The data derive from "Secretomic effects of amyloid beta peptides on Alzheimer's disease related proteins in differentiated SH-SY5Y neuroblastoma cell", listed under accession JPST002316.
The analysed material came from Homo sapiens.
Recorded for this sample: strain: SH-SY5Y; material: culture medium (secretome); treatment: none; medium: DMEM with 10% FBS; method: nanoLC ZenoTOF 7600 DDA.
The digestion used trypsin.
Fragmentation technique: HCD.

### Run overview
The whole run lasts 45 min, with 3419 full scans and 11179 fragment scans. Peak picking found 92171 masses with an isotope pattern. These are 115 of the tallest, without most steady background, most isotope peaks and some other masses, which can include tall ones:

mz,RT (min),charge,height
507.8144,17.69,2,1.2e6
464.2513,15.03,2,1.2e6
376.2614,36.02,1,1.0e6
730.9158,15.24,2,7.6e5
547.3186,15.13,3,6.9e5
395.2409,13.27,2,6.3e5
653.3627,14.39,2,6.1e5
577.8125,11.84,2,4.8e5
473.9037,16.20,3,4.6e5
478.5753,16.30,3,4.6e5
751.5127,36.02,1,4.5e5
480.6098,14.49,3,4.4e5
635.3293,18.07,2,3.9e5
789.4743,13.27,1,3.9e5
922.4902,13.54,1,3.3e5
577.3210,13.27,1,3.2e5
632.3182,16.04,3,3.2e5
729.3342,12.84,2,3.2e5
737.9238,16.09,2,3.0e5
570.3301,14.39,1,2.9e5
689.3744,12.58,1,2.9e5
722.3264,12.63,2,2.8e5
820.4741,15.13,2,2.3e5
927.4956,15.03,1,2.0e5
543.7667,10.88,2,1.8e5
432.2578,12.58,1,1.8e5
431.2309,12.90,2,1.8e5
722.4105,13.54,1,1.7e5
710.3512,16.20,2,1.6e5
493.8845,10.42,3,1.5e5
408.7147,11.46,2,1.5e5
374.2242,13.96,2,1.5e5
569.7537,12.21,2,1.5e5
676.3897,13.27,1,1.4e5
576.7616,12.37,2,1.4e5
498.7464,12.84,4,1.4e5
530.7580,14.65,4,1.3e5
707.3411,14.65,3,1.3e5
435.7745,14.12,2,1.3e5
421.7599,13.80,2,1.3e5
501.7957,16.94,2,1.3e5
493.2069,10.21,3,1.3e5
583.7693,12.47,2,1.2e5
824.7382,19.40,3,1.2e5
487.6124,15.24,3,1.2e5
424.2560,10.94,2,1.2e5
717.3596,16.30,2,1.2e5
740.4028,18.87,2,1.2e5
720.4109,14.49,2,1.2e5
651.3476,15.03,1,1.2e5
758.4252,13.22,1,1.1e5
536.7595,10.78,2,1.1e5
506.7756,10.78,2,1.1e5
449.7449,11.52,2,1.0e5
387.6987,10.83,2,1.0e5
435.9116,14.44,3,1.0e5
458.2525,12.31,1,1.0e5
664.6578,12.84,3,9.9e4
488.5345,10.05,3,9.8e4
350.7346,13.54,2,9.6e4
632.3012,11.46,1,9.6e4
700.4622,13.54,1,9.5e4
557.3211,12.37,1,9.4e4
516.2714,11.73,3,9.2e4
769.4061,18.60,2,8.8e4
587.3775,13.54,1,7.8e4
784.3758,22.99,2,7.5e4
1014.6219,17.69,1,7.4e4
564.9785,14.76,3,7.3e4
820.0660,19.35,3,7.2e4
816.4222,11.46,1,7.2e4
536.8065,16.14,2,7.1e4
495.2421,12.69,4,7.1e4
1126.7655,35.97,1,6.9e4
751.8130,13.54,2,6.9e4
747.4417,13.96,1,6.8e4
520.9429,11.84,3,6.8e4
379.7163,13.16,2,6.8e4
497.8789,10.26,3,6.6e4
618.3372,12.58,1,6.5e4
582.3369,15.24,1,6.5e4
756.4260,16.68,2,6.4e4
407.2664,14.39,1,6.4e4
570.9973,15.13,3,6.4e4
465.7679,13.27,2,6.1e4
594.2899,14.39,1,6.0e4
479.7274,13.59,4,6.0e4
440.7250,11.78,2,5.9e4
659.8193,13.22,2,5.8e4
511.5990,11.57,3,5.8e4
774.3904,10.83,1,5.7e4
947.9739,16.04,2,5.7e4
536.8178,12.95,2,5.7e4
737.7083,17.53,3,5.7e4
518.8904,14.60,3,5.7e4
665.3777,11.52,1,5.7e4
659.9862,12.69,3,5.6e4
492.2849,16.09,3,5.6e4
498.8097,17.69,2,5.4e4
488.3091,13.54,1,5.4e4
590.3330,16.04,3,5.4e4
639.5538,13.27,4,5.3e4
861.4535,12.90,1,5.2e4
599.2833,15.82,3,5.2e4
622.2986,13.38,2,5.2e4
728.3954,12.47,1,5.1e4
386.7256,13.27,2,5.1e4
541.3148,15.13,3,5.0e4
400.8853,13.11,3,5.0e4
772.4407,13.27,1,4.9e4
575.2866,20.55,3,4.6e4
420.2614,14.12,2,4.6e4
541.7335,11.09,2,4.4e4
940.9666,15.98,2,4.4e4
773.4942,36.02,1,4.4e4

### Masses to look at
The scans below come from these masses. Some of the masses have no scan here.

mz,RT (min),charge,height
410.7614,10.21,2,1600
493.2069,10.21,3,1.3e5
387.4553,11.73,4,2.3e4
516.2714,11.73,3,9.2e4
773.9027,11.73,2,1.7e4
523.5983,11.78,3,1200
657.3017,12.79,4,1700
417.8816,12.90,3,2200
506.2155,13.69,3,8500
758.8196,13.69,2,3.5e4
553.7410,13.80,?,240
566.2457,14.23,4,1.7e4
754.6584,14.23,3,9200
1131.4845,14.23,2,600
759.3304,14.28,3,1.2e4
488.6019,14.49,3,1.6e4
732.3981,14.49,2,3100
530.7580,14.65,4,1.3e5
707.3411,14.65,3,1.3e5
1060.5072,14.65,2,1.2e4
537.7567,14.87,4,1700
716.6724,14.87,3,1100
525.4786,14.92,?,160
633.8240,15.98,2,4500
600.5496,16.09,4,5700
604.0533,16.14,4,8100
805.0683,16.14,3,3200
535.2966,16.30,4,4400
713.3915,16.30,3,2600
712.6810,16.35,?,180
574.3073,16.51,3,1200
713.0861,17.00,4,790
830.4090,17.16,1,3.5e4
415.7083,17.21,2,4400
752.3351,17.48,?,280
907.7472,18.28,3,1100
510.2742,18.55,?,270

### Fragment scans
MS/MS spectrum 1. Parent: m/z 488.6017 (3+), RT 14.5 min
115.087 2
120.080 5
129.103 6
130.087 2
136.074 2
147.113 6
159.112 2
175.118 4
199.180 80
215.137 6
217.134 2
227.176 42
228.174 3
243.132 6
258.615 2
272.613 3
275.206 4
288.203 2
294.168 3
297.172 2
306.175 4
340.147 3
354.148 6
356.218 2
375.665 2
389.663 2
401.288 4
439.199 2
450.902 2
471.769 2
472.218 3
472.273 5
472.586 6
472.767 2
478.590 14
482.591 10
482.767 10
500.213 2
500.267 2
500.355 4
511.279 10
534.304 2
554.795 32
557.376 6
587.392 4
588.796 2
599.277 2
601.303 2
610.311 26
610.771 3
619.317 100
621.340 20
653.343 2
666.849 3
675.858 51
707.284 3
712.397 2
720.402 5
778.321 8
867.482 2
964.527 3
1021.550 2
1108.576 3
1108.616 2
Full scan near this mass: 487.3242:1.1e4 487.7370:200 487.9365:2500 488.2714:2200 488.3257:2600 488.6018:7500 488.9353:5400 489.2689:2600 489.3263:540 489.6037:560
First choice: ILESGPFVSC[Carbamidomethyl]VKK (99%)
Ion assignments:
y1	147.113
y2	275.206
y4	534.304
y5	621.340
y6	720.402
y7	867.482
y8	964.527
y8^2	482.767
y9	1021.550
y9^2	511.279
y10	1108.576
y10^2	554.795
y11^2	619.317
y12^2	675.858
b2	227.176
b3	356.218
b5	500.267
y1-18	129.103
y1-17	130.087
y11-18^2	610.311
y12-18^2	666.849
a2	199.180
a5	472.273
precursor-18^3	482.591
int. LE-28	215.137
int. LE	243.132
F immonium	120.080

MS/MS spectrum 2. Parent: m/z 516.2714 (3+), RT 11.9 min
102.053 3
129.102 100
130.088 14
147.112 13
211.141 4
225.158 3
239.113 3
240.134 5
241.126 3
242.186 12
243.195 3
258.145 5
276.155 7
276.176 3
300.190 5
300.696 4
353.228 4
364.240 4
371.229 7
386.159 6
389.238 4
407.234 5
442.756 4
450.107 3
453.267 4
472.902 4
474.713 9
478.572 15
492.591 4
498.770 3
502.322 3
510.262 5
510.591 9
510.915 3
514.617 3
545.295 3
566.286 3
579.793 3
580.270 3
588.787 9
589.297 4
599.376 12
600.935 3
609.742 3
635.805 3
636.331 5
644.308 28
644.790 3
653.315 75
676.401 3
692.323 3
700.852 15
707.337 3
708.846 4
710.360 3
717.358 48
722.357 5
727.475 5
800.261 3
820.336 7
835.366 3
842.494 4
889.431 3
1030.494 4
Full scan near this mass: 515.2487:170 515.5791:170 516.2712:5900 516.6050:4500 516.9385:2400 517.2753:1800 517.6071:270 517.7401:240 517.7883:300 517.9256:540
First choice: LKEC[Carbamidomethyl]C[Carbamidomethyl]EKPLLEK (99%)
Ion assignments:
y1	147.112
y2	276.155
y3	389.238
y4	502.322
y5	599.376
y5^2	300.190
y6	727.475
y6^2	364.240
y9^2	588.787
y10^2	653.315
y11^2	717.358
b2	242.186
b3	371.229
b6	820.336
b7^2	474.713
b9^2	579.793
b10^2	636.331
b11^2	700.852
y1-18	129.102
y1-17	130.088
y2-18	258.145
y9-17^2	580.270
y10-18^2	644.308
y10-17^2	644.790
y11-17^2	708.846
b2-17	225.158
b11-17^2	692.323
precursor-18^3	510.262
precursor-17^3	510.591
int. EC[Carbamidomethyl]C[Carbamidomethyl]	450.107

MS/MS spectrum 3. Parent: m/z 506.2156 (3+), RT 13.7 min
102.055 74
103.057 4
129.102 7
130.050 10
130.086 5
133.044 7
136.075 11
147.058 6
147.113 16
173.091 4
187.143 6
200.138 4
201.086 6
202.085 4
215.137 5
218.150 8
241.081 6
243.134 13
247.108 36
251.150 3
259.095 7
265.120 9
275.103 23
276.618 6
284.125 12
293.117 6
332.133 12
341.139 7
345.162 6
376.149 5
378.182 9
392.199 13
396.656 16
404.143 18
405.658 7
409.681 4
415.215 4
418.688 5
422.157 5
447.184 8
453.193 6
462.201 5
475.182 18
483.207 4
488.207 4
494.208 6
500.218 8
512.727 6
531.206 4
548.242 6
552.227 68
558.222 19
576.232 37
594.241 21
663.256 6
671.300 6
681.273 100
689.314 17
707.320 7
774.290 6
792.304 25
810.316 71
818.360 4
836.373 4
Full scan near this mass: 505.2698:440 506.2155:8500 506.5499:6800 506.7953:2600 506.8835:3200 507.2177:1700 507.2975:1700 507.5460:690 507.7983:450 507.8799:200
First choice: EYEATLEEC[Carbamidomethyl]C[Propionamide]AK (90%)
Ion assignments:
y1	147.113
y2	218.150
y3	392.199
y4	552.227
y4^2	276.618
y5	681.273
y5^2	341.139
y6	810.316
y6^2	405.658
y7^2	462.201
y8^2	512.727
y9^2	548.242
b2	293.117
b3	422.157
b5	594.241
b6	707.320
b7	836.373
y1-18	129.102
y1-17	130.086
y2-18	200.138
y5-18	663.256
y5-18^2	332.133
y6-18	792.304
y6-18^2	396.656
y7-18^2	453.193
b2-18	275.103
b3-18	404.143
b4-18	475.182
b5-18	576.232
b6-18	689.314
b7-18	818.360
a1	102.055
a2	265.120
precursor-18^3	500.218
int. AT	173.091
int. EA	201.086
int. EE-18	241.081
int. LE	243.134
int. EE	259.095
C(cam) immonium	133.044
Y immonium	136.075
a1 13C	103.057

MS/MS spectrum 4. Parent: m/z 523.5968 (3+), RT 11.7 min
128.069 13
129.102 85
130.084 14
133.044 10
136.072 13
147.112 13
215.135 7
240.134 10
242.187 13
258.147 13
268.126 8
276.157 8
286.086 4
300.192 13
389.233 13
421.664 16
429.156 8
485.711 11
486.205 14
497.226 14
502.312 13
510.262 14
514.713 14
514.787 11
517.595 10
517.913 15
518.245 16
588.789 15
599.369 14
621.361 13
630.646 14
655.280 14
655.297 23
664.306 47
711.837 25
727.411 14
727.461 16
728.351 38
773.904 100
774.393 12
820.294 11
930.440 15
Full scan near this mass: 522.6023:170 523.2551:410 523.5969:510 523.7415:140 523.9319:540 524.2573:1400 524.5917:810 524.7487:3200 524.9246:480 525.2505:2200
Compared with scan 2, this peptide measures about 21.98 Da heavier. Shared peaks include that scan's b2, y1, y2, y3, y5, y5^2, y6 and y9^2. Moved by the same mass, divided by the ion's charge: that scan's b7^2 to 485.711, b11^2 to 711.837, y10^2 to 664.306, y11^2 to 728.351.
First choice: LKEC[Carbamidomethyl]C[Carbamidomethyl]EKPLLEK plus a sodium ion in place of a proton (+21.982 Da), site not determined (90%)
Ion assignments:
y1	147.112
y2	276.157
y3	389.233
y5	599.369
y5^2	300.192
y6	727.461
y9^2	588.789
y10^2	664.306
y11^2	728.351
b2	242.187
b6^2	421.664
b7^2	485.711
b11^2	711.837
y1-18	129.102
y1-17	130.084
y2-18	258.147
y10-18^2	655.297
precursor-18^3	517.595
precursor-17^3	517.913
C(cam) immonium	133.044
precursor-17^3 13C	518.245

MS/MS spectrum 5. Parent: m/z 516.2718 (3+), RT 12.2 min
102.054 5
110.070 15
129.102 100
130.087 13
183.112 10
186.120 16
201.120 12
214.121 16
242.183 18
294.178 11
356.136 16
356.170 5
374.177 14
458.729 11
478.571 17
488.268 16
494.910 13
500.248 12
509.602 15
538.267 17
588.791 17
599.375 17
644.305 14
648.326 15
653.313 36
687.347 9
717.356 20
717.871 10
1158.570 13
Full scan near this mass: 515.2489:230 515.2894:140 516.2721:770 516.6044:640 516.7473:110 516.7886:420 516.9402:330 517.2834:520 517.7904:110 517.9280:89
First choice: unassigned

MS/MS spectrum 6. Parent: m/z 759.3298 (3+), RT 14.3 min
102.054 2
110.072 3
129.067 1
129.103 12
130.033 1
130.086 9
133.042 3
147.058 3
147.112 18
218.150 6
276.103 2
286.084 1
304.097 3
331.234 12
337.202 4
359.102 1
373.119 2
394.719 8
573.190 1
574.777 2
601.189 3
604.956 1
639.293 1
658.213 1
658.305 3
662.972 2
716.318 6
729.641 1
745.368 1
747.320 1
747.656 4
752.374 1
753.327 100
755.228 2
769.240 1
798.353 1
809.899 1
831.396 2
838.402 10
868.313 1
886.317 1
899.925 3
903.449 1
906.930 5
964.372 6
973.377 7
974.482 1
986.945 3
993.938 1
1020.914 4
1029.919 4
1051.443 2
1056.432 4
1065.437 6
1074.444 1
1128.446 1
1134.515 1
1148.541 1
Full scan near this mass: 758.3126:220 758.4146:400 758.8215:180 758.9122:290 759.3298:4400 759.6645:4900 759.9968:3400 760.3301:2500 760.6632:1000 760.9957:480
First choice: no reliable match

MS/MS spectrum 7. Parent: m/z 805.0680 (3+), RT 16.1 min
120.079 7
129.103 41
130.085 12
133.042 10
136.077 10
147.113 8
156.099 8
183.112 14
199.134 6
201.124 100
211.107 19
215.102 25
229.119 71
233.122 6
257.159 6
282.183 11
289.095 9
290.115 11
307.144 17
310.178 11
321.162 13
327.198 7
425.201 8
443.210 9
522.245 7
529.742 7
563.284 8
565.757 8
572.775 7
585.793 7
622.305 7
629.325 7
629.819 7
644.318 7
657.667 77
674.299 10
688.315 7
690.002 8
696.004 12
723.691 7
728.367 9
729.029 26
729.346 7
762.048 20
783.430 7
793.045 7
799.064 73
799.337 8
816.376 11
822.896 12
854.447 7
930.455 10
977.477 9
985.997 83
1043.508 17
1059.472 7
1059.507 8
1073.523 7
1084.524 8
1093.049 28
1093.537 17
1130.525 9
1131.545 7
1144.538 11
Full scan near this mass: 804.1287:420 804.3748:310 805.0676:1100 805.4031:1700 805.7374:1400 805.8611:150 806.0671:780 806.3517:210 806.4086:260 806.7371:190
First choice: EVVDPTKC[Carbamidomethyl]NLLAEKQYGFC[Propionamide]K (90%)
Ion assignments:
y1	147.113
y2	321.162
y5	688.315
y6	816.376
y8	1073.523
y9	1144.538
y9^2	572.775
y10^2	629.325
y13^2	822.896
y16^2	985.997
y17^2	1043.508
y17^3	696.004
y18^2	1093.049
y18^3	729.029
b2	229.119
b4	443.210
b9^2	522.245
y1-18	129.103
y1-17	130.085
y6-17	799.337
y16-17^2	977.477
y18-17^2	1084.524
b2-18	211.107
b3-18	310.178
b4-18	425.201
b15-18^2	854.447
a2	201.124
precursor-18^3	799.064
int. VD	215.102
int. KQ	257.159
F immonium	120.079
C(cam) immonium	133.042
Y immonium	136.077

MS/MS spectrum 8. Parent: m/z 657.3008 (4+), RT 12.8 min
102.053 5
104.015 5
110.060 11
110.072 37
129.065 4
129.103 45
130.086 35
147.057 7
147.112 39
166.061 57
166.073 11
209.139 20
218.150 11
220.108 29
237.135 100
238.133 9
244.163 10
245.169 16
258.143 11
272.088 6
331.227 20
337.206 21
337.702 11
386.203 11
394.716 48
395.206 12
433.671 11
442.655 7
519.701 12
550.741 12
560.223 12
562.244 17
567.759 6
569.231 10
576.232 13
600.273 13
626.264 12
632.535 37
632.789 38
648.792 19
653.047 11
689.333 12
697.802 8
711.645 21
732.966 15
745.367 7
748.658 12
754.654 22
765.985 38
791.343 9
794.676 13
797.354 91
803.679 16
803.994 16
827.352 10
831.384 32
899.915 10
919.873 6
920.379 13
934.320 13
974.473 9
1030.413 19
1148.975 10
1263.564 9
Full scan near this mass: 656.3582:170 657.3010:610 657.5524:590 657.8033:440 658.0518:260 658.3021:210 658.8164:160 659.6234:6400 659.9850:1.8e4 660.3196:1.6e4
First choice: VHKE[Methyl]C[Carbamidomethyl]C[Carbamidomethyl]HGDLLEC[Carbamidomethyl]ADDRADLAK (60%); alternatively VHK[Methyl]EC[Carbamidomethyl]C[Carbamidomethyl]HGDLLEC[Carbamidomethyl]ADDRADLAK (30%)
Ion assignments under the best match:
y1	147.112
y2	218.150
y6^2	337.206
y7^2	394.716
y9	974.473
y10^2	567.759
y11	1263.564
y13^2	745.367
y15^2	831.384
y16^2	899.915
y16^3	600.273
y19^3	754.654
y20^3	797.354
b2	237.135
b9^2	569.231
b15^2	919.873
b19^3	765.985
b20^3	803.679
b21^3	827.352
y1-18	129.103
y1-17	130.086
y7-17^2	386.203
b9-18^2	560.223
a2	209.139
precursor-17^4	653.047
H immonium	110.072
b15^2 13C	920.379

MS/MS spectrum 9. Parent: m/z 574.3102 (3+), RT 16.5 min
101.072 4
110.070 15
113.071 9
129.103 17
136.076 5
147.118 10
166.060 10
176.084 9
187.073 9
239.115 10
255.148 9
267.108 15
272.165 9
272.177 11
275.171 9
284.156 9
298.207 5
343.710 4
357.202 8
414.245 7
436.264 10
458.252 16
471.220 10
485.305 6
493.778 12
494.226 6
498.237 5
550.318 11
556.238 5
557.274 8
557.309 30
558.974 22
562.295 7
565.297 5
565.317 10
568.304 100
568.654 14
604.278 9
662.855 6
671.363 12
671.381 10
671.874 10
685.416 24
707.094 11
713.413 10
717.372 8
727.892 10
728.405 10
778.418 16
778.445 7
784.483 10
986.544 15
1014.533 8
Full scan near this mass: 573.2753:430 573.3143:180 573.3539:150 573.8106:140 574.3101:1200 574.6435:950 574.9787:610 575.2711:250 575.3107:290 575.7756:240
First choice: [Formyl]-HTLNQIDSVKVWPR (85%); alternatively another sequence or form (15%)
Ion assignments:
y3	458.252
y4	557.309
y5	685.416
y6	784.483
y7^2	436.264
y8	986.544
y8^2	493.778
y9^2	550.318
y11^2	671.363
y13^2	778.445
b1	166.060
b2	267.108
b4	494.226
y2-17	255.148
y11-17^2	662.855
b5-18	604.278
b6-18	717.372
a2	239.115
precursor-18^3	568.304
int. NQID	471.220
Q immonium	101.072
H immonium	110.070

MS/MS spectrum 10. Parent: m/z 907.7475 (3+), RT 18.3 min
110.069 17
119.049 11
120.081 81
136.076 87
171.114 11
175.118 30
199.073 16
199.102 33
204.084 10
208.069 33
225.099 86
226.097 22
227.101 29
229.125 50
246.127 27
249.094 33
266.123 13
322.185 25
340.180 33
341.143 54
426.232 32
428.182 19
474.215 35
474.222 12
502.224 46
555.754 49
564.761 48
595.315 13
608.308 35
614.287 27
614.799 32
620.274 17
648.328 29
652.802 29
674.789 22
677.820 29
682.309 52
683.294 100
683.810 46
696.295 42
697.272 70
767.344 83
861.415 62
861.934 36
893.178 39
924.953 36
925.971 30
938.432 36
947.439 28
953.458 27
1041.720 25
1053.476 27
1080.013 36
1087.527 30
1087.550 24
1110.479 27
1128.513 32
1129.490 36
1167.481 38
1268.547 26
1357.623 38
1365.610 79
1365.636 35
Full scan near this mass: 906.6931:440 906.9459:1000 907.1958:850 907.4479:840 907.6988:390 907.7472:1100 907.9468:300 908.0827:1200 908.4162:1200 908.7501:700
First choice: HQPQEFPTYVEPTNDE[Methyl]IC[Carbamidomethyl]EAFR (45%); alternatively HQPQEFPTYVEPTNDEIC[Carbamidomethyl]E[Methyl]AFR (45%); alternatively another sequence or form (10%)
Ion assignments under the best match:
y1	175.118
y2	322.185
y7	938.432
y8	1053.476
y10	1268.547
y11	1365.610
y11^2	683.294
b2	266.123
b5	620.274
b6	767.344
b9	1128.513
b9^2	564.761
b10^2	614.287
y11-17^2	674.789
b2-17	249.094
b4-17	474.215
b8-18	947.439
b8-18^2	474.222
b9-18	1110.479
b9-18^2	555.754
int. PQEF	502.224
H immonium	110.069
F immonium	120.081
Y immonium	136.076

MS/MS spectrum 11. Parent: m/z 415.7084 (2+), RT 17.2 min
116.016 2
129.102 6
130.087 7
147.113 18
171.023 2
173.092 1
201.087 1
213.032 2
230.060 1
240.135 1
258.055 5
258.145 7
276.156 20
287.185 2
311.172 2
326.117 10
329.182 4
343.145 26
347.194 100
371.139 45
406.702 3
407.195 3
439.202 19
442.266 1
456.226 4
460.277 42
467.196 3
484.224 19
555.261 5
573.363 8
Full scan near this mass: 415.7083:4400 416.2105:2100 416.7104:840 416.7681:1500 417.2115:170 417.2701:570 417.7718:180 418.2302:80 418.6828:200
First choice: C[Carbamidomethyl]N[Ammonia-loss]LLAEK (90%)
Ion assignments:
y1	147.113
y2	276.156
y3	347.194
y4	460.277
y5	573.363
y5^2	287.185
b2	258.055
b3	371.139
b4	484.224
b5	555.261
y1-18	129.102
y1-17	130.087
y2-18	258.145
y3-18	329.182
y4-18	442.266
b4-17	467.196
a2	230.060
a3	343.145
a4	456.226
precursor-18^2	406.702
precursor-17^2	407.195
int. AE-28	173.092
int. AE	201.087

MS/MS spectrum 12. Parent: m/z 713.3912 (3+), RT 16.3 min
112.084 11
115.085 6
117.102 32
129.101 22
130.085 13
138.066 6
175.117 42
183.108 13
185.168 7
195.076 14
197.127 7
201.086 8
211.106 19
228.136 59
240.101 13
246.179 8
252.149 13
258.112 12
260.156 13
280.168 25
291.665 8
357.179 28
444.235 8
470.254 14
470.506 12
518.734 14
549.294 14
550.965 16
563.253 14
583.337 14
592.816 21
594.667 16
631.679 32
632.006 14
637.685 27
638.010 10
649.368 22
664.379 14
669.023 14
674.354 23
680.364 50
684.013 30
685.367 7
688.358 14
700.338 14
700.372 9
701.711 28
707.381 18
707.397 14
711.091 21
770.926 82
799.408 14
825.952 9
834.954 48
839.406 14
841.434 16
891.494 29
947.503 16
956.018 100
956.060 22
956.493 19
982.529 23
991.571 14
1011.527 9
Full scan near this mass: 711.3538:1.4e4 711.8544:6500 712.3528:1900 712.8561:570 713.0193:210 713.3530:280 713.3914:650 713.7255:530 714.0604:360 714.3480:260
First choice: VQELQDKLSPLAQELRDR (99%)
Ion assignments:
y1	175.117
y4^2	280.168
y7^2	444.235
y10^2	592.816
y11^2	649.368
y13^2	770.926
y14^2	834.954
y15^2	891.494
y15^3	594.667
y16^2	956.018
y16^3	637.685
y17^3	680.364
b2	228.136
b3	357.179
b4	470.254
b7	841.434
b17^2	982.529
y6-17	799.408
y14-18^2	825.952
y16-17^2	947.503
y17-17^2	1011.527
b2-17	211.106
precursor-18^3	707.381

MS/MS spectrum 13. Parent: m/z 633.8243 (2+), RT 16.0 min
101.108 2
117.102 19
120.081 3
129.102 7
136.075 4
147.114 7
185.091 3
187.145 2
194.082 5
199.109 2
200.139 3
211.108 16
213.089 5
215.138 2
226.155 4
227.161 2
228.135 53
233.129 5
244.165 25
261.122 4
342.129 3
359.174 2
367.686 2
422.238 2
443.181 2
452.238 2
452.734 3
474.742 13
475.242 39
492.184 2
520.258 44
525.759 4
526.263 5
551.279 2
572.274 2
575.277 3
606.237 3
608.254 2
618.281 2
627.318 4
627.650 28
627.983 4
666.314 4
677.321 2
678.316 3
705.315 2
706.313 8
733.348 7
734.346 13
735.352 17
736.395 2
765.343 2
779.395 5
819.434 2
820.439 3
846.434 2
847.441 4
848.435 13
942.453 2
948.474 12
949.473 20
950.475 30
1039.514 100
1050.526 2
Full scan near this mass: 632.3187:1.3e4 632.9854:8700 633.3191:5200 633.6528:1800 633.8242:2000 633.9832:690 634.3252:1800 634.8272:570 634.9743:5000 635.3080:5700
First choice: no confident match

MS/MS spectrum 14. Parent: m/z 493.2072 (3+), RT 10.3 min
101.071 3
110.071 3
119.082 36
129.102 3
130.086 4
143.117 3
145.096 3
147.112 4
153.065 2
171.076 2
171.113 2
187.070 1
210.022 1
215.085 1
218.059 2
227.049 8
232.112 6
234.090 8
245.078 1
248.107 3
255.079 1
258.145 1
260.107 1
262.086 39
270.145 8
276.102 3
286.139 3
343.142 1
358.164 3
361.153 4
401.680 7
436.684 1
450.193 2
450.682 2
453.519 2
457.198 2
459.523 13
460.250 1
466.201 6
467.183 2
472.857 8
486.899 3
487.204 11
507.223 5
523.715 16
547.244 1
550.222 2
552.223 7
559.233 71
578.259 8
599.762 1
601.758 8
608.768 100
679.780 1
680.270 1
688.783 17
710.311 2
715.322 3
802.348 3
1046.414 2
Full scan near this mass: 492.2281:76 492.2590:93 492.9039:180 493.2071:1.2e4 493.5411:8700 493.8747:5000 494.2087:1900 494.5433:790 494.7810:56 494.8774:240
First choice: TC[Carbamidomethyl]VADESHAGC[Propionamide]EK (75%); alternatively another sequence or form (25%)
Ion assignments:
y1	147.112
y4	507.223
y5	578.259
y6	715.322
y6^2	358.164
y7	802.348
y7^2	401.680
y8^2	466.201
y9	1046.414
y9^2	523.715
y10^2	559.233
y11^2	608.768
y12^2	688.783
y12^3	459.523
b2	262.086
b3	361.153
b8^2	450.682
y1-18	129.102
y1-17	130.086
y2-18	258.145
y8-18^2	457.198
y10-18^2	550.222
y11-18^2	599.762
y12-18^2	679.780
y12-17^2	680.270
b3-18	343.142
a2	234.090
precursor-18^3	487.204
int. VA-28	143.117
int. VA	171.113
int. AD	187.070
int. C[Carbamidomethyl]V-28	232.112
int. DE	245.078
int. C[Carbamidomethyl]V	260.107
int. VAD	286.139
H immonium	110.071

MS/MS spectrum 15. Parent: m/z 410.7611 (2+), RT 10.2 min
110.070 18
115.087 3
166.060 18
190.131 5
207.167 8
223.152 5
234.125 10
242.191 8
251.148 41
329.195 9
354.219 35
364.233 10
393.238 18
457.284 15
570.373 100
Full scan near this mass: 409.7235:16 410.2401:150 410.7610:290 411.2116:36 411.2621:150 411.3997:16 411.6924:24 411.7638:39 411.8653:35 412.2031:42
First choice: LHLKPGR (99%)
Ion assignments:
y3	329.195
y4	457.284
y5	570.373
y6^2	354.219
b2	251.148
b3	364.233
a2	223.152
H immonium	110.070

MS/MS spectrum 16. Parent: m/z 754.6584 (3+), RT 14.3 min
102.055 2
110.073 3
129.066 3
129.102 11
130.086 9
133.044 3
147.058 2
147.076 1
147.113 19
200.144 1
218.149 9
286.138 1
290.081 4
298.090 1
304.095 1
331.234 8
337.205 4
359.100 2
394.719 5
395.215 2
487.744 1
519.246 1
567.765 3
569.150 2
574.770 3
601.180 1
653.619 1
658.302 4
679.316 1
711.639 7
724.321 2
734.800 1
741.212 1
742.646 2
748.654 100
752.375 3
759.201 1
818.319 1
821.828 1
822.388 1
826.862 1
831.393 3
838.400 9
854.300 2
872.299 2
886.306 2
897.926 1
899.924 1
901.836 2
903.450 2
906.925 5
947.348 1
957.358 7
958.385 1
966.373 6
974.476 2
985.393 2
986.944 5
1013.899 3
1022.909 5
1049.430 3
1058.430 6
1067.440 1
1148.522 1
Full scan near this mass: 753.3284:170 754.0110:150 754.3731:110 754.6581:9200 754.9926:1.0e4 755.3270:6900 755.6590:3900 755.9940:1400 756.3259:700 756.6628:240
First choice: EC[Carbamidomethyl]C[Carbamidomethyl]HGDLLEC[Propionamide]ADDRADLAK (90%)
Ion assignments:
y1	147.113
y2	218.149
y3	331.234
y6^2	337.205
y7^2	394.719
y8	903.450
y9	974.476
y9^2	487.744
y10	1148.522
y10^2	574.770
y13^2	752.375
y15^2	838.400
y16^2	906.925
y17^2	986.944
y17^3	658.302
y18^3	711.639
b2	290.081
b7	872.299
b8	985.393
b16^2	966.373
b17^2	1022.909
b18^2	1058.430
y1-18	129.102
y1-17	130.086
y16-18^2	897.926
b4-18	569.150
b6-18	741.212
b7-18	854.300
b16-18^2	957.358
b17-18^2	1013.899
b18-18^2	1049.430
a1	102.055
precursor-18^3	748.654
int. GDL	286.138
int. EC[Propionamide]	304.095
H immonium	110.073
C(cam) immonium	133.044

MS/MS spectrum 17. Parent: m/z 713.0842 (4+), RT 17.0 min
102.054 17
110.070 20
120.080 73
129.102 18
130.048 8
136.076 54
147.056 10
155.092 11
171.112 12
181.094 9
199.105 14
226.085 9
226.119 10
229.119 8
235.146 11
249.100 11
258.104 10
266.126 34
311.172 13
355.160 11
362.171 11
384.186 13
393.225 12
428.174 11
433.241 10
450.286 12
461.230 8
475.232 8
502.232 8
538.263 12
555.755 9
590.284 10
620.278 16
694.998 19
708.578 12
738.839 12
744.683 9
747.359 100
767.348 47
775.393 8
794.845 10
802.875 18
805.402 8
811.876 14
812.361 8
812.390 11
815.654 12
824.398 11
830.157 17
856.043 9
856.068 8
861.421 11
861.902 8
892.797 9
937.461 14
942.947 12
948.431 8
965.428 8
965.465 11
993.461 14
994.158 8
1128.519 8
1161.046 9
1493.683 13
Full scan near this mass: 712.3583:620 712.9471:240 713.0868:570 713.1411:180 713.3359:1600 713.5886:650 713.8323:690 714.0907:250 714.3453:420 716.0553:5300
First choice: HQPQEFPTYVEPTNDEIC[Carbamidomethyl]E[Methyl]AFRK (25%); alternatively HQPQEFPTYVEPTNDEIC[Carbamidomethyl]EAFR[Methyl]K (5%); alternatively another sequence or form (70%)
Ion assignments under the best match:
y3	450.286
y6	824.398
y12	1493.683
y12^2	747.359
y13^2	811.876
y14^2	861.421
y15^2	942.947
y16^2	993.461
y17^3	694.998
b2	266.126
b5	620.278
b6	767.348
b8	965.465
b9	1128.519
y1-18	129.102
y12-17^2	738.839
y13-18^2	802.875
b2-17	249.100
b8-17	948.431
b9-18^2	555.755
a8	937.461
precursor-18^4	708.578
int. QP	226.119
int. VE	229.119
int. PQE	355.160
int. PTY	362.171
int. PQEF	502.232
int. PTYVE	590.284
E immonium	102.054
H immonium	110.070
F immonium	120.080
Y immonium	136.076

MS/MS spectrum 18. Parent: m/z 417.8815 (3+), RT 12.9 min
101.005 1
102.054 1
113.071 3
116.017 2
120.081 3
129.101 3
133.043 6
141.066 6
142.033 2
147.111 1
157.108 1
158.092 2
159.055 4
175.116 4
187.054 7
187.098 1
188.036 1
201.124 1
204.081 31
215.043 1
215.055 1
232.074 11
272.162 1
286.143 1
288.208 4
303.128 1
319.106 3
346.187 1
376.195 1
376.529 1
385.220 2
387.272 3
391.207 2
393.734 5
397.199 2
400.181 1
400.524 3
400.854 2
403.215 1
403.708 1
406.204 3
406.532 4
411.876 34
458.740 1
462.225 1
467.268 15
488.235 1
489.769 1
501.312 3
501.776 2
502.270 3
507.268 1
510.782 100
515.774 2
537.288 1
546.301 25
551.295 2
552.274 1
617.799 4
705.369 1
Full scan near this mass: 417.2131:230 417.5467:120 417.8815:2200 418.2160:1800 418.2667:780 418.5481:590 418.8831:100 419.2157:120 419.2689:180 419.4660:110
First choice: C[Carbamidomethyl]ASFRENVLR (99%)
Ion assignments:
y1	175.116
y2	288.208
y3	387.272
y4	501.312
y6^2	393.734
y7^2	467.268
y8^2	510.782
y9^2	546.301
b2	232.074
b3	319.106
y1-18	157.108
y1-17	158.092
y6-17^2	385.220
y8-18^2	501.776
y8-17^2	502.270
y9-18^2	537.288
b5-17^2	303.128
a1	133.043
a2	204.081
precursor-18^3	411.876
int. SFR	391.207
E immonium	102.054
F immonium	120.081

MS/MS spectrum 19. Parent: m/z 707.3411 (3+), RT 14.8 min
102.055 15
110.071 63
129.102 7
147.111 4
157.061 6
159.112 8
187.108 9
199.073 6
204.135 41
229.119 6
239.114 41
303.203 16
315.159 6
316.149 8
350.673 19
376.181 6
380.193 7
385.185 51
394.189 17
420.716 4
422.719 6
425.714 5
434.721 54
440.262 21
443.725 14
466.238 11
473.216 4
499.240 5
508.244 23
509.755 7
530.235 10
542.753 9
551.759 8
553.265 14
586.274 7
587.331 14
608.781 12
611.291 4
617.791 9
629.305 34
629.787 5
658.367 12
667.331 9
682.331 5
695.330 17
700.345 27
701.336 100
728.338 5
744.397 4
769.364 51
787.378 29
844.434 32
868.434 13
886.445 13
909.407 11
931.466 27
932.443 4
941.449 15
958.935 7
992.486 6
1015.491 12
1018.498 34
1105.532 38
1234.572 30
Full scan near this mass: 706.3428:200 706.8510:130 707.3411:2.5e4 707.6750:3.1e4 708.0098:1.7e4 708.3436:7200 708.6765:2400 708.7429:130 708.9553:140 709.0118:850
First choice: HTFSGVASVESSSGEAFHVGK (99%)
Ion assignments:
y1	147.111
y2	204.135
y3	303.203
y4	440.262
y5	587.331
y6	658.367
y8	844.434
y8^2	422.719
y9	931.466
y9^2	466.238
y10	1018.498
y10^2	509.755
y11	1105.532
y11^2	553.265
y12	1234.572
y12^2	617.791
y13^2	667.331
y19^2	941.449
b2	239.114
b4	473.216
b5	530.235
b6	629.305
b6^2	315.159
b7	700.345
b7^2	350.673
b8	787.378
b8^2	394.189
b9	886.445
b9^2	443.725
b10	1015.491
b10^2	508.244
b11^2	551.759
b18^2	909.407
b19^2	958.935
y1-18	129.102
y2-17	187.108
y12-18^2	608.781
y19-18^2	932.443
b6-18	611.291
b7-18	682.331
b8-18	769.364
b8-18^2	385.185
b9-18	868.434
b9-18^2	434.721
b10-18^2	499.240
b11-18^2	542.753
b12-18^2	586.274
b13-18^2	629.787
precursor-18^3	701.336
int. VE	229.119
int. SVE	316.149
E immonium	102.055
H immonium	110.071

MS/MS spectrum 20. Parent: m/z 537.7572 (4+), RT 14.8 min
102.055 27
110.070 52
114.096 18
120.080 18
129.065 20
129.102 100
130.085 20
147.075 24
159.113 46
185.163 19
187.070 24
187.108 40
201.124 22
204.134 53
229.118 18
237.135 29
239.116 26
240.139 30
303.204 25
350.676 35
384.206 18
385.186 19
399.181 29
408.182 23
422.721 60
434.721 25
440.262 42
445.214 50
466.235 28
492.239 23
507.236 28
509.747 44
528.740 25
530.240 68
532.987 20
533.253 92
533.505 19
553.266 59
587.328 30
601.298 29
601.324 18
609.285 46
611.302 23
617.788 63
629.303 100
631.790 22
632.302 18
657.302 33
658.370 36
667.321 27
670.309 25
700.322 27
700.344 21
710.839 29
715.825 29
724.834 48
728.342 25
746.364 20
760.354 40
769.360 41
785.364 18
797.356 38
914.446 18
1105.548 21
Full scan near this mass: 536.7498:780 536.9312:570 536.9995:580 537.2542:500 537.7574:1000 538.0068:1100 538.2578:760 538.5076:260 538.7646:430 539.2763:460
Compared with scan 19, this peptide measures about 28.00 Da heavier. Shared peaks include scan 19's y6, y8^2, y9^2, y10^2, y11, y11^2, y12^2 and y13^2. Shifted by that mass, divided by the ion's charge: scan 19's b8^2 to 408.182, b9 to 914.446.
First choice: HTFSGVAS[Formyl]VESSSGEAFHVGK (90%)
Ion assignments:
y2	204.134
y3	303.204
y4	440.262
y5	587.328
y6	658.370
y8^2	422.721
y9^2	466.235
y10^2	509.747
y11	1105.548
y11^2	553.266
y12^2	617.788
y13^2	667.321
y13^3	445.214
y14^2	724.834
y15^2	760.354
y15^3	507.236
b2	239.116
b5	530.240
b6	629.303
b7	700.344
b7^2	350.676
b8^2	408.182
b9	914.446
b12^2	609.285
y1-18	129.102
y1-17	130.085
y2-17	187.108
y14-18^2	715.825
b6-18	611.302
b8-18	797.356
b8-18^2	399.181
precursor-18^4	533.253
precursor-17^4	533.505
int. AS[Formyl]	187.070
int. VE-28	201.124
int. VE	229.118
int. HV	237.135
E immonium	102.055
H immonium	110.070
F immonium	120.080

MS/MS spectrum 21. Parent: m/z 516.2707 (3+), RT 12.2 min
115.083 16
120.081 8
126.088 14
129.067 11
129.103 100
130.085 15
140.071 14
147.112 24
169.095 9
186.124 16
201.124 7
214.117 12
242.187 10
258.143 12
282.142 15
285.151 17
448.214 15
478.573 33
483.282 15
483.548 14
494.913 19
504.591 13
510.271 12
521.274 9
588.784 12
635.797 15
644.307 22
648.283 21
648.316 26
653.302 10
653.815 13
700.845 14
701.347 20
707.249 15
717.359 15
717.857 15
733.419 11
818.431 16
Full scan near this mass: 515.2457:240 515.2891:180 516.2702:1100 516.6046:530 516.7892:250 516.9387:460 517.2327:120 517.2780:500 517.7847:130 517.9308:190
Same precursor as scan 2 and at about the same time. Recurring here: scan 2's b2, b11^2, y1, y9^2, y10^2 and y11^2.
First choice: LKEC[Carbamidomethyl]C[Carbamidomethyl]EKPLLEK (80%); alternatively another sequence or form (20%)
Ion assignments:
y1	147.112
y9^2	588.784
y10^2	653.302
y11^2	717.359
y11^3	478.573
b2	242.187
b11^2	700.845
y1-17	130.085
y2-18	258.143
y10-18^2	644.307
precursor-18^3	510.271
b11^2 13C	701.347
y11^2 13C	717.857

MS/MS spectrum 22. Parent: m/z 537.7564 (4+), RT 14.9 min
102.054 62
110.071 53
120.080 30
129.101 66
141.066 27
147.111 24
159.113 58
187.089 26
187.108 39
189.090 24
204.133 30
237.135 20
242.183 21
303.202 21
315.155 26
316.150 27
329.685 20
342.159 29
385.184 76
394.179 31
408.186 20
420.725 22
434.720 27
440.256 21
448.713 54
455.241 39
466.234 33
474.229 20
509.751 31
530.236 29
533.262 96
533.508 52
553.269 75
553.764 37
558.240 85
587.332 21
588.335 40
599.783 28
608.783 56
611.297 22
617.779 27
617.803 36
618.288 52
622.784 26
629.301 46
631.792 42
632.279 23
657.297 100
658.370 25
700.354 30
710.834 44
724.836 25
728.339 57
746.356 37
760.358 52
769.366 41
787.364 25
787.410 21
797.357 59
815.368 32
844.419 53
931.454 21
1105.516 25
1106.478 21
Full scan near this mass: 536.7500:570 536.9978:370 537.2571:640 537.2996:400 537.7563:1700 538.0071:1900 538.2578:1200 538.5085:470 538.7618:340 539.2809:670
First choice: HTFSGVAS[Formyl]VESSSGEAFHVGK (35%); alternatively HTFS[Formyl]GVASVESSSGEAFHVGK (15%); alternatively [Formyl]-HTFSGVASVESSSGEAFHVGK (15%); alternatively HT[Formyl]FSGVASVESSSGEAFHVGK (10%); alternatively another sequence or form (25%)
Ion assignments under the best match:
y1	147.111
y2	204.133
y3	303.202
y4	440.256
y5	587.332
y6	658.370
y6^2	329.685
y7	787.410
y8	844.419
y9	931.454
y9^2	466.234
y10^2	509.751
y11	1105.516
y11^2	553.269
y12^2	617.779
y14^2	724.836
y15^2	760.358
b5	530.236
b6	629.301
b6^2	315.155
b7	700.354
b8	815.368
b8^2	408.186
y1-18	129.101
y2-17	187.108
y12-18^2	608.783
b6-18	611.297
b8-18	797.357
b9-18^2	448.713
precursor-18^4	533.262
precursor-17^4	533.508
int. HV	237.135
int. VES	316.150
int. AFHV	455.241
E immonium	102.054
H immonium	110.071
F immonium	120.080

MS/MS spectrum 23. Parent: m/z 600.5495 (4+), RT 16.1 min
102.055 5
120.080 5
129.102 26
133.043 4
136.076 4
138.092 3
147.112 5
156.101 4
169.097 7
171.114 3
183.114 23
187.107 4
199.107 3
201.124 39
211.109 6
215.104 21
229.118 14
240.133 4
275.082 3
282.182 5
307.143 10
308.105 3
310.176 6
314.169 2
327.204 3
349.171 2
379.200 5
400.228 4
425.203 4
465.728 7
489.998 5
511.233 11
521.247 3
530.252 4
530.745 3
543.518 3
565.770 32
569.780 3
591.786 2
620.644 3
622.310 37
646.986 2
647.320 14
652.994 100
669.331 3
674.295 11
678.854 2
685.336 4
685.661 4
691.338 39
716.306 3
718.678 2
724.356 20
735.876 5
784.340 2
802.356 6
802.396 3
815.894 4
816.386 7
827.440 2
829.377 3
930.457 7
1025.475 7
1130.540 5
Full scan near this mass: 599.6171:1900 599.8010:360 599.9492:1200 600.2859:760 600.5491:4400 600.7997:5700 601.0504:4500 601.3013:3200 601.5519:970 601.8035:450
Relative to scan 7, this peptide measures about 14.01 Da lighter. Recurring here: scan 7's b2 and y1. Moved by the same mass, divided by the ion's charge: that scan's y2 to 307.143, y5 to 674.295, y6 to 802.356, y9 to 1130.540, y9^2 to 565.770.
First choice: EVVDPTKC[Carbamidomethyl]NLLAEKQYGFC[Carbamidomethyl]K (99%)
Ion assignments:
y1	147.112
y2	307.143
y4	511.233
y5	674.295
y6	802.356
y7	930.457
y7^2	465.728
y8^2	530.252
y9	1130.540
y9^2	565.770
y10^2	622.310
y11^2	678.854
y12^2	735.876
y13^2	815.894
y15^3	620.644
y16^3	652.994
y17^3	691.338
y18^3	724.356
y18^4	543.518
b2	229.118
y1-18	129.102
y8-18^2	521.247
b2-18	211.109
b3-18	310.176
b4-18	425.203
b9-18	1025.475
b10-18^2	569.780
a1	102.055
a2	201.124
int. PT-28	171.114
int. VD-28	187.107
int. PT	199.107
int. VD	215.104
int. C[Carbamidomethyl]N	275.082
int. FC[Carbamidomethyl]	308.105
int. VVD	314.169
int. PTK	327.204
F immonium	120.080
C(cam) immonium	133.043
Y immonium	136.076

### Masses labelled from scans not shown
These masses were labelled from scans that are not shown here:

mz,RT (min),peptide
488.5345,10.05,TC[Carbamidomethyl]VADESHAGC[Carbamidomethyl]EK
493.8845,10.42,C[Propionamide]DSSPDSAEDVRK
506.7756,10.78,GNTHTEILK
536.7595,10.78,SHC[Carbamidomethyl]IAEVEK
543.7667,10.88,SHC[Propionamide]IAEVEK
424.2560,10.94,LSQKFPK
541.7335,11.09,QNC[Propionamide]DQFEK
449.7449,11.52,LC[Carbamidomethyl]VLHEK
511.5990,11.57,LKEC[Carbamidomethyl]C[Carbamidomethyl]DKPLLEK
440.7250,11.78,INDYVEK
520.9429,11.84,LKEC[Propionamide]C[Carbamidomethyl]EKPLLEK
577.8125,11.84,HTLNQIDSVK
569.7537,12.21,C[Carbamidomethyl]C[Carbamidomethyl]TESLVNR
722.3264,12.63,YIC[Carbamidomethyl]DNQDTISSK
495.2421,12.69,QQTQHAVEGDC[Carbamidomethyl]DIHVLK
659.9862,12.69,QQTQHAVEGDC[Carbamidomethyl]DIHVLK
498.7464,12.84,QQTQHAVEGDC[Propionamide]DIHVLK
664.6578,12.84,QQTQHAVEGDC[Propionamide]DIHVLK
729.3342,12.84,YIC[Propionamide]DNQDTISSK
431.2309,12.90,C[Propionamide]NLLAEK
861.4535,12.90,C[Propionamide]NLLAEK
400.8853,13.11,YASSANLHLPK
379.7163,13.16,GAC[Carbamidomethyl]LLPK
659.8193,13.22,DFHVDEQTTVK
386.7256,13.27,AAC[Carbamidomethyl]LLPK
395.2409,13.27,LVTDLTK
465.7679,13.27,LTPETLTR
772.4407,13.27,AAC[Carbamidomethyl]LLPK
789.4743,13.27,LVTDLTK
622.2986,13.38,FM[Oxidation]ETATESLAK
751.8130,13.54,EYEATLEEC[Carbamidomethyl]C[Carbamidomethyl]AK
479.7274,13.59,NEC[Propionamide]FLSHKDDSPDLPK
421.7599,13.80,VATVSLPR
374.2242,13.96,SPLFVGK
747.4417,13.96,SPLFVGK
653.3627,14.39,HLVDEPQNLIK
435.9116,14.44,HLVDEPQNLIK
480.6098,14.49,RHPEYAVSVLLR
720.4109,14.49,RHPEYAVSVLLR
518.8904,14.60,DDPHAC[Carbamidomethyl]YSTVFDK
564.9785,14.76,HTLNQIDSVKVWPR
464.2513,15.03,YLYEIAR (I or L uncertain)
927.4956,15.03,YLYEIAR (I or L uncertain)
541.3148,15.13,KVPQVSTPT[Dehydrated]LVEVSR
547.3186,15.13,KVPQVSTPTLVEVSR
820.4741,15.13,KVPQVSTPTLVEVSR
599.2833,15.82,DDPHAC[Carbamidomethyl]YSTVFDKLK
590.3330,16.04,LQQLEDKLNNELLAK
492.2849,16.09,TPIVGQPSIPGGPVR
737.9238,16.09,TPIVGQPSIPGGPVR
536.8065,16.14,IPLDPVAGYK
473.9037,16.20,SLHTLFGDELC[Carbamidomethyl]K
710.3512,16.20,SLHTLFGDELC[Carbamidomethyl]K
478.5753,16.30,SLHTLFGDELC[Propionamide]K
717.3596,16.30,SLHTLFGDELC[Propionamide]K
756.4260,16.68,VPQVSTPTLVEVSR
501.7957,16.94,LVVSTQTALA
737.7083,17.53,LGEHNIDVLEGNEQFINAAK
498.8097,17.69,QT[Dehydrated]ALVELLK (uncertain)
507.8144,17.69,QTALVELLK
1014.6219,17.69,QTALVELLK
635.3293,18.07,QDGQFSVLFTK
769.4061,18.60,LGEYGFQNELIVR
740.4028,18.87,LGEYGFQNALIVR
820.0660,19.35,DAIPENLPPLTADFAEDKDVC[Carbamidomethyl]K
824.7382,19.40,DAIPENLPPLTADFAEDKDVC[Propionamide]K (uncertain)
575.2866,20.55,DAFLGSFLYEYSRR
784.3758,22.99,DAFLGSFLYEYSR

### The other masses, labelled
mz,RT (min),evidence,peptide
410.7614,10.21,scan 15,LHLKPGR
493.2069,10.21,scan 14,TC[Carbamidomethyl]VADESHAGC[Propionamide]EK (uncertain)
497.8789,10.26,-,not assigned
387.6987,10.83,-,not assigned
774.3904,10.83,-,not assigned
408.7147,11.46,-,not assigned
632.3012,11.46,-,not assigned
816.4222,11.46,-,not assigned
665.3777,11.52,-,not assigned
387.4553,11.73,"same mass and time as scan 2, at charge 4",LKEC[Carbamidomethyl]C[Carbamidomethyl]EKPLLEK
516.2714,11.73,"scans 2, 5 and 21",LKEC[Carbamidomethyl]C[Carbamidomethyl]EKPLLEK
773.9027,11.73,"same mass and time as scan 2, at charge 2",LKEC[Carbamidomethyl]C[Carbamidomethyl]EKPLLEK
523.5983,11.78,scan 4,LKEC[Carbamidomethyl]C[Carbamidomethyl]EKPLLEK + a sodium ion in place of a proton (+21.982 Da) (site open)
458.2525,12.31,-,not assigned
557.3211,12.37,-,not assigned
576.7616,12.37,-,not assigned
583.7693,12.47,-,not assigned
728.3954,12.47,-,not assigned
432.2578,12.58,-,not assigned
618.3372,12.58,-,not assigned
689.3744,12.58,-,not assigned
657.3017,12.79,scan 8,VHKE[Methyl]C[Carbamidomethyl]C[Carbamidomethyl]HGDLLEC[Carbamidomethyl]ADDRADLAK (site uncertain)
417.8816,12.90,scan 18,C[Carbamidomethyl]ASFRENVLR
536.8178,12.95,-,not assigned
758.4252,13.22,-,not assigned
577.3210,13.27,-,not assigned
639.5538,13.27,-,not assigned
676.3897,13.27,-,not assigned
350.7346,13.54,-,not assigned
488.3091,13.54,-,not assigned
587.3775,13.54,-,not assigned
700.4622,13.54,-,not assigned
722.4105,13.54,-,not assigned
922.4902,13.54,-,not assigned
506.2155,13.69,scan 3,EYEATLEEC[Carbamidomethyl]C[Propionamide]AK
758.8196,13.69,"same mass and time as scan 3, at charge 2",EYEATLEEC[Carbamidomethyl]C[Propionamide]AK
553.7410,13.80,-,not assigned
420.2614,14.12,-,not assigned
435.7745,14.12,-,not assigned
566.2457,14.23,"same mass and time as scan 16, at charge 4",EC[Carbamidomethyl]C[Carbamidomethyl]HGDLLEC[Propionamide]ADDRADLAK
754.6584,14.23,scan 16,EC[Carbamidomethyl]C[Carbamidomethyl]HGDLLEC[Propionamide]ADDRADLAK
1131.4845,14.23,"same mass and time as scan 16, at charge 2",EC[Carbamidomethyl]C[Carbamidomethyl]HGDLLEC[Propionamide]ADDRADLAK
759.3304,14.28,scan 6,not assigned
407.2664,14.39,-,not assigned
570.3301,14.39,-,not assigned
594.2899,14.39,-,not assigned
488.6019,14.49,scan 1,ILESGPFVSC[Carbamidomethyl]VKK
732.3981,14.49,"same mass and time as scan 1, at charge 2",ILESGPFVSC[Carbamidomethyl]VKK
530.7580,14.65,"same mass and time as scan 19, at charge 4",HTFSGVASVESSSGEAFHVGK
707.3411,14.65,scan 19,HTFSGVASVESSSGEAFHVGK
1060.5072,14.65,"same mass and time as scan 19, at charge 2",HTFSGVASVESSSGEAFHVGK
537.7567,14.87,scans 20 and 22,HTFSGVAS[Formyl]VESSSGEAFHVGK
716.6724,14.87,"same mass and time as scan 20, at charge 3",HTFSGVAS[Formyl]VESSSGEAFHVGK
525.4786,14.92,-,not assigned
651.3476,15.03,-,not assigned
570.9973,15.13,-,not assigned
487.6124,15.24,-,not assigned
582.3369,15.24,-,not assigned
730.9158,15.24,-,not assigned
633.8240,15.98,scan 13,not assigned
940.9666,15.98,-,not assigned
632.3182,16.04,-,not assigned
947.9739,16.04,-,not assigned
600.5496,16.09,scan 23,EVVDPTKC[Carbamidomethyl]NLLAEKQYGFC[Carbamidomethyl]K
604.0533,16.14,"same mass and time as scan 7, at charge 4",EVVDPTKC[Carbamidomethyl]NLLAEKQYGFC[Propionamide]K
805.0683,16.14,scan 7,EVVDPTKC[Carbamidomethyl]NLLAEKQYGFC[Propionamide]K
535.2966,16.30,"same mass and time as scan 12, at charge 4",VQELQDKLSPLAQELRDR
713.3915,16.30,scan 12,VQELQDKLSPLAQELRDR
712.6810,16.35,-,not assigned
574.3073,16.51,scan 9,[Formyl]-HTLNQIDSVKVWPR
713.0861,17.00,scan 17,HQPQEFPTYVEPTNDEIC[Carbamidomethyl]E[Methyl]AFRK (only a guess)
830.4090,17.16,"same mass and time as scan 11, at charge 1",C[Carbamidomethyl]N[Ammonia-loss]LLAEK
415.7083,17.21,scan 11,C[Carbamidomethyl]N[Ammonia-loss]LLAEK
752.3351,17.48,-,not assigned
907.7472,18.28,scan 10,HQPQEFPTYVEPTNDE[Methyl]IC[Carbamidomethyl]EAFR (site uncertain)
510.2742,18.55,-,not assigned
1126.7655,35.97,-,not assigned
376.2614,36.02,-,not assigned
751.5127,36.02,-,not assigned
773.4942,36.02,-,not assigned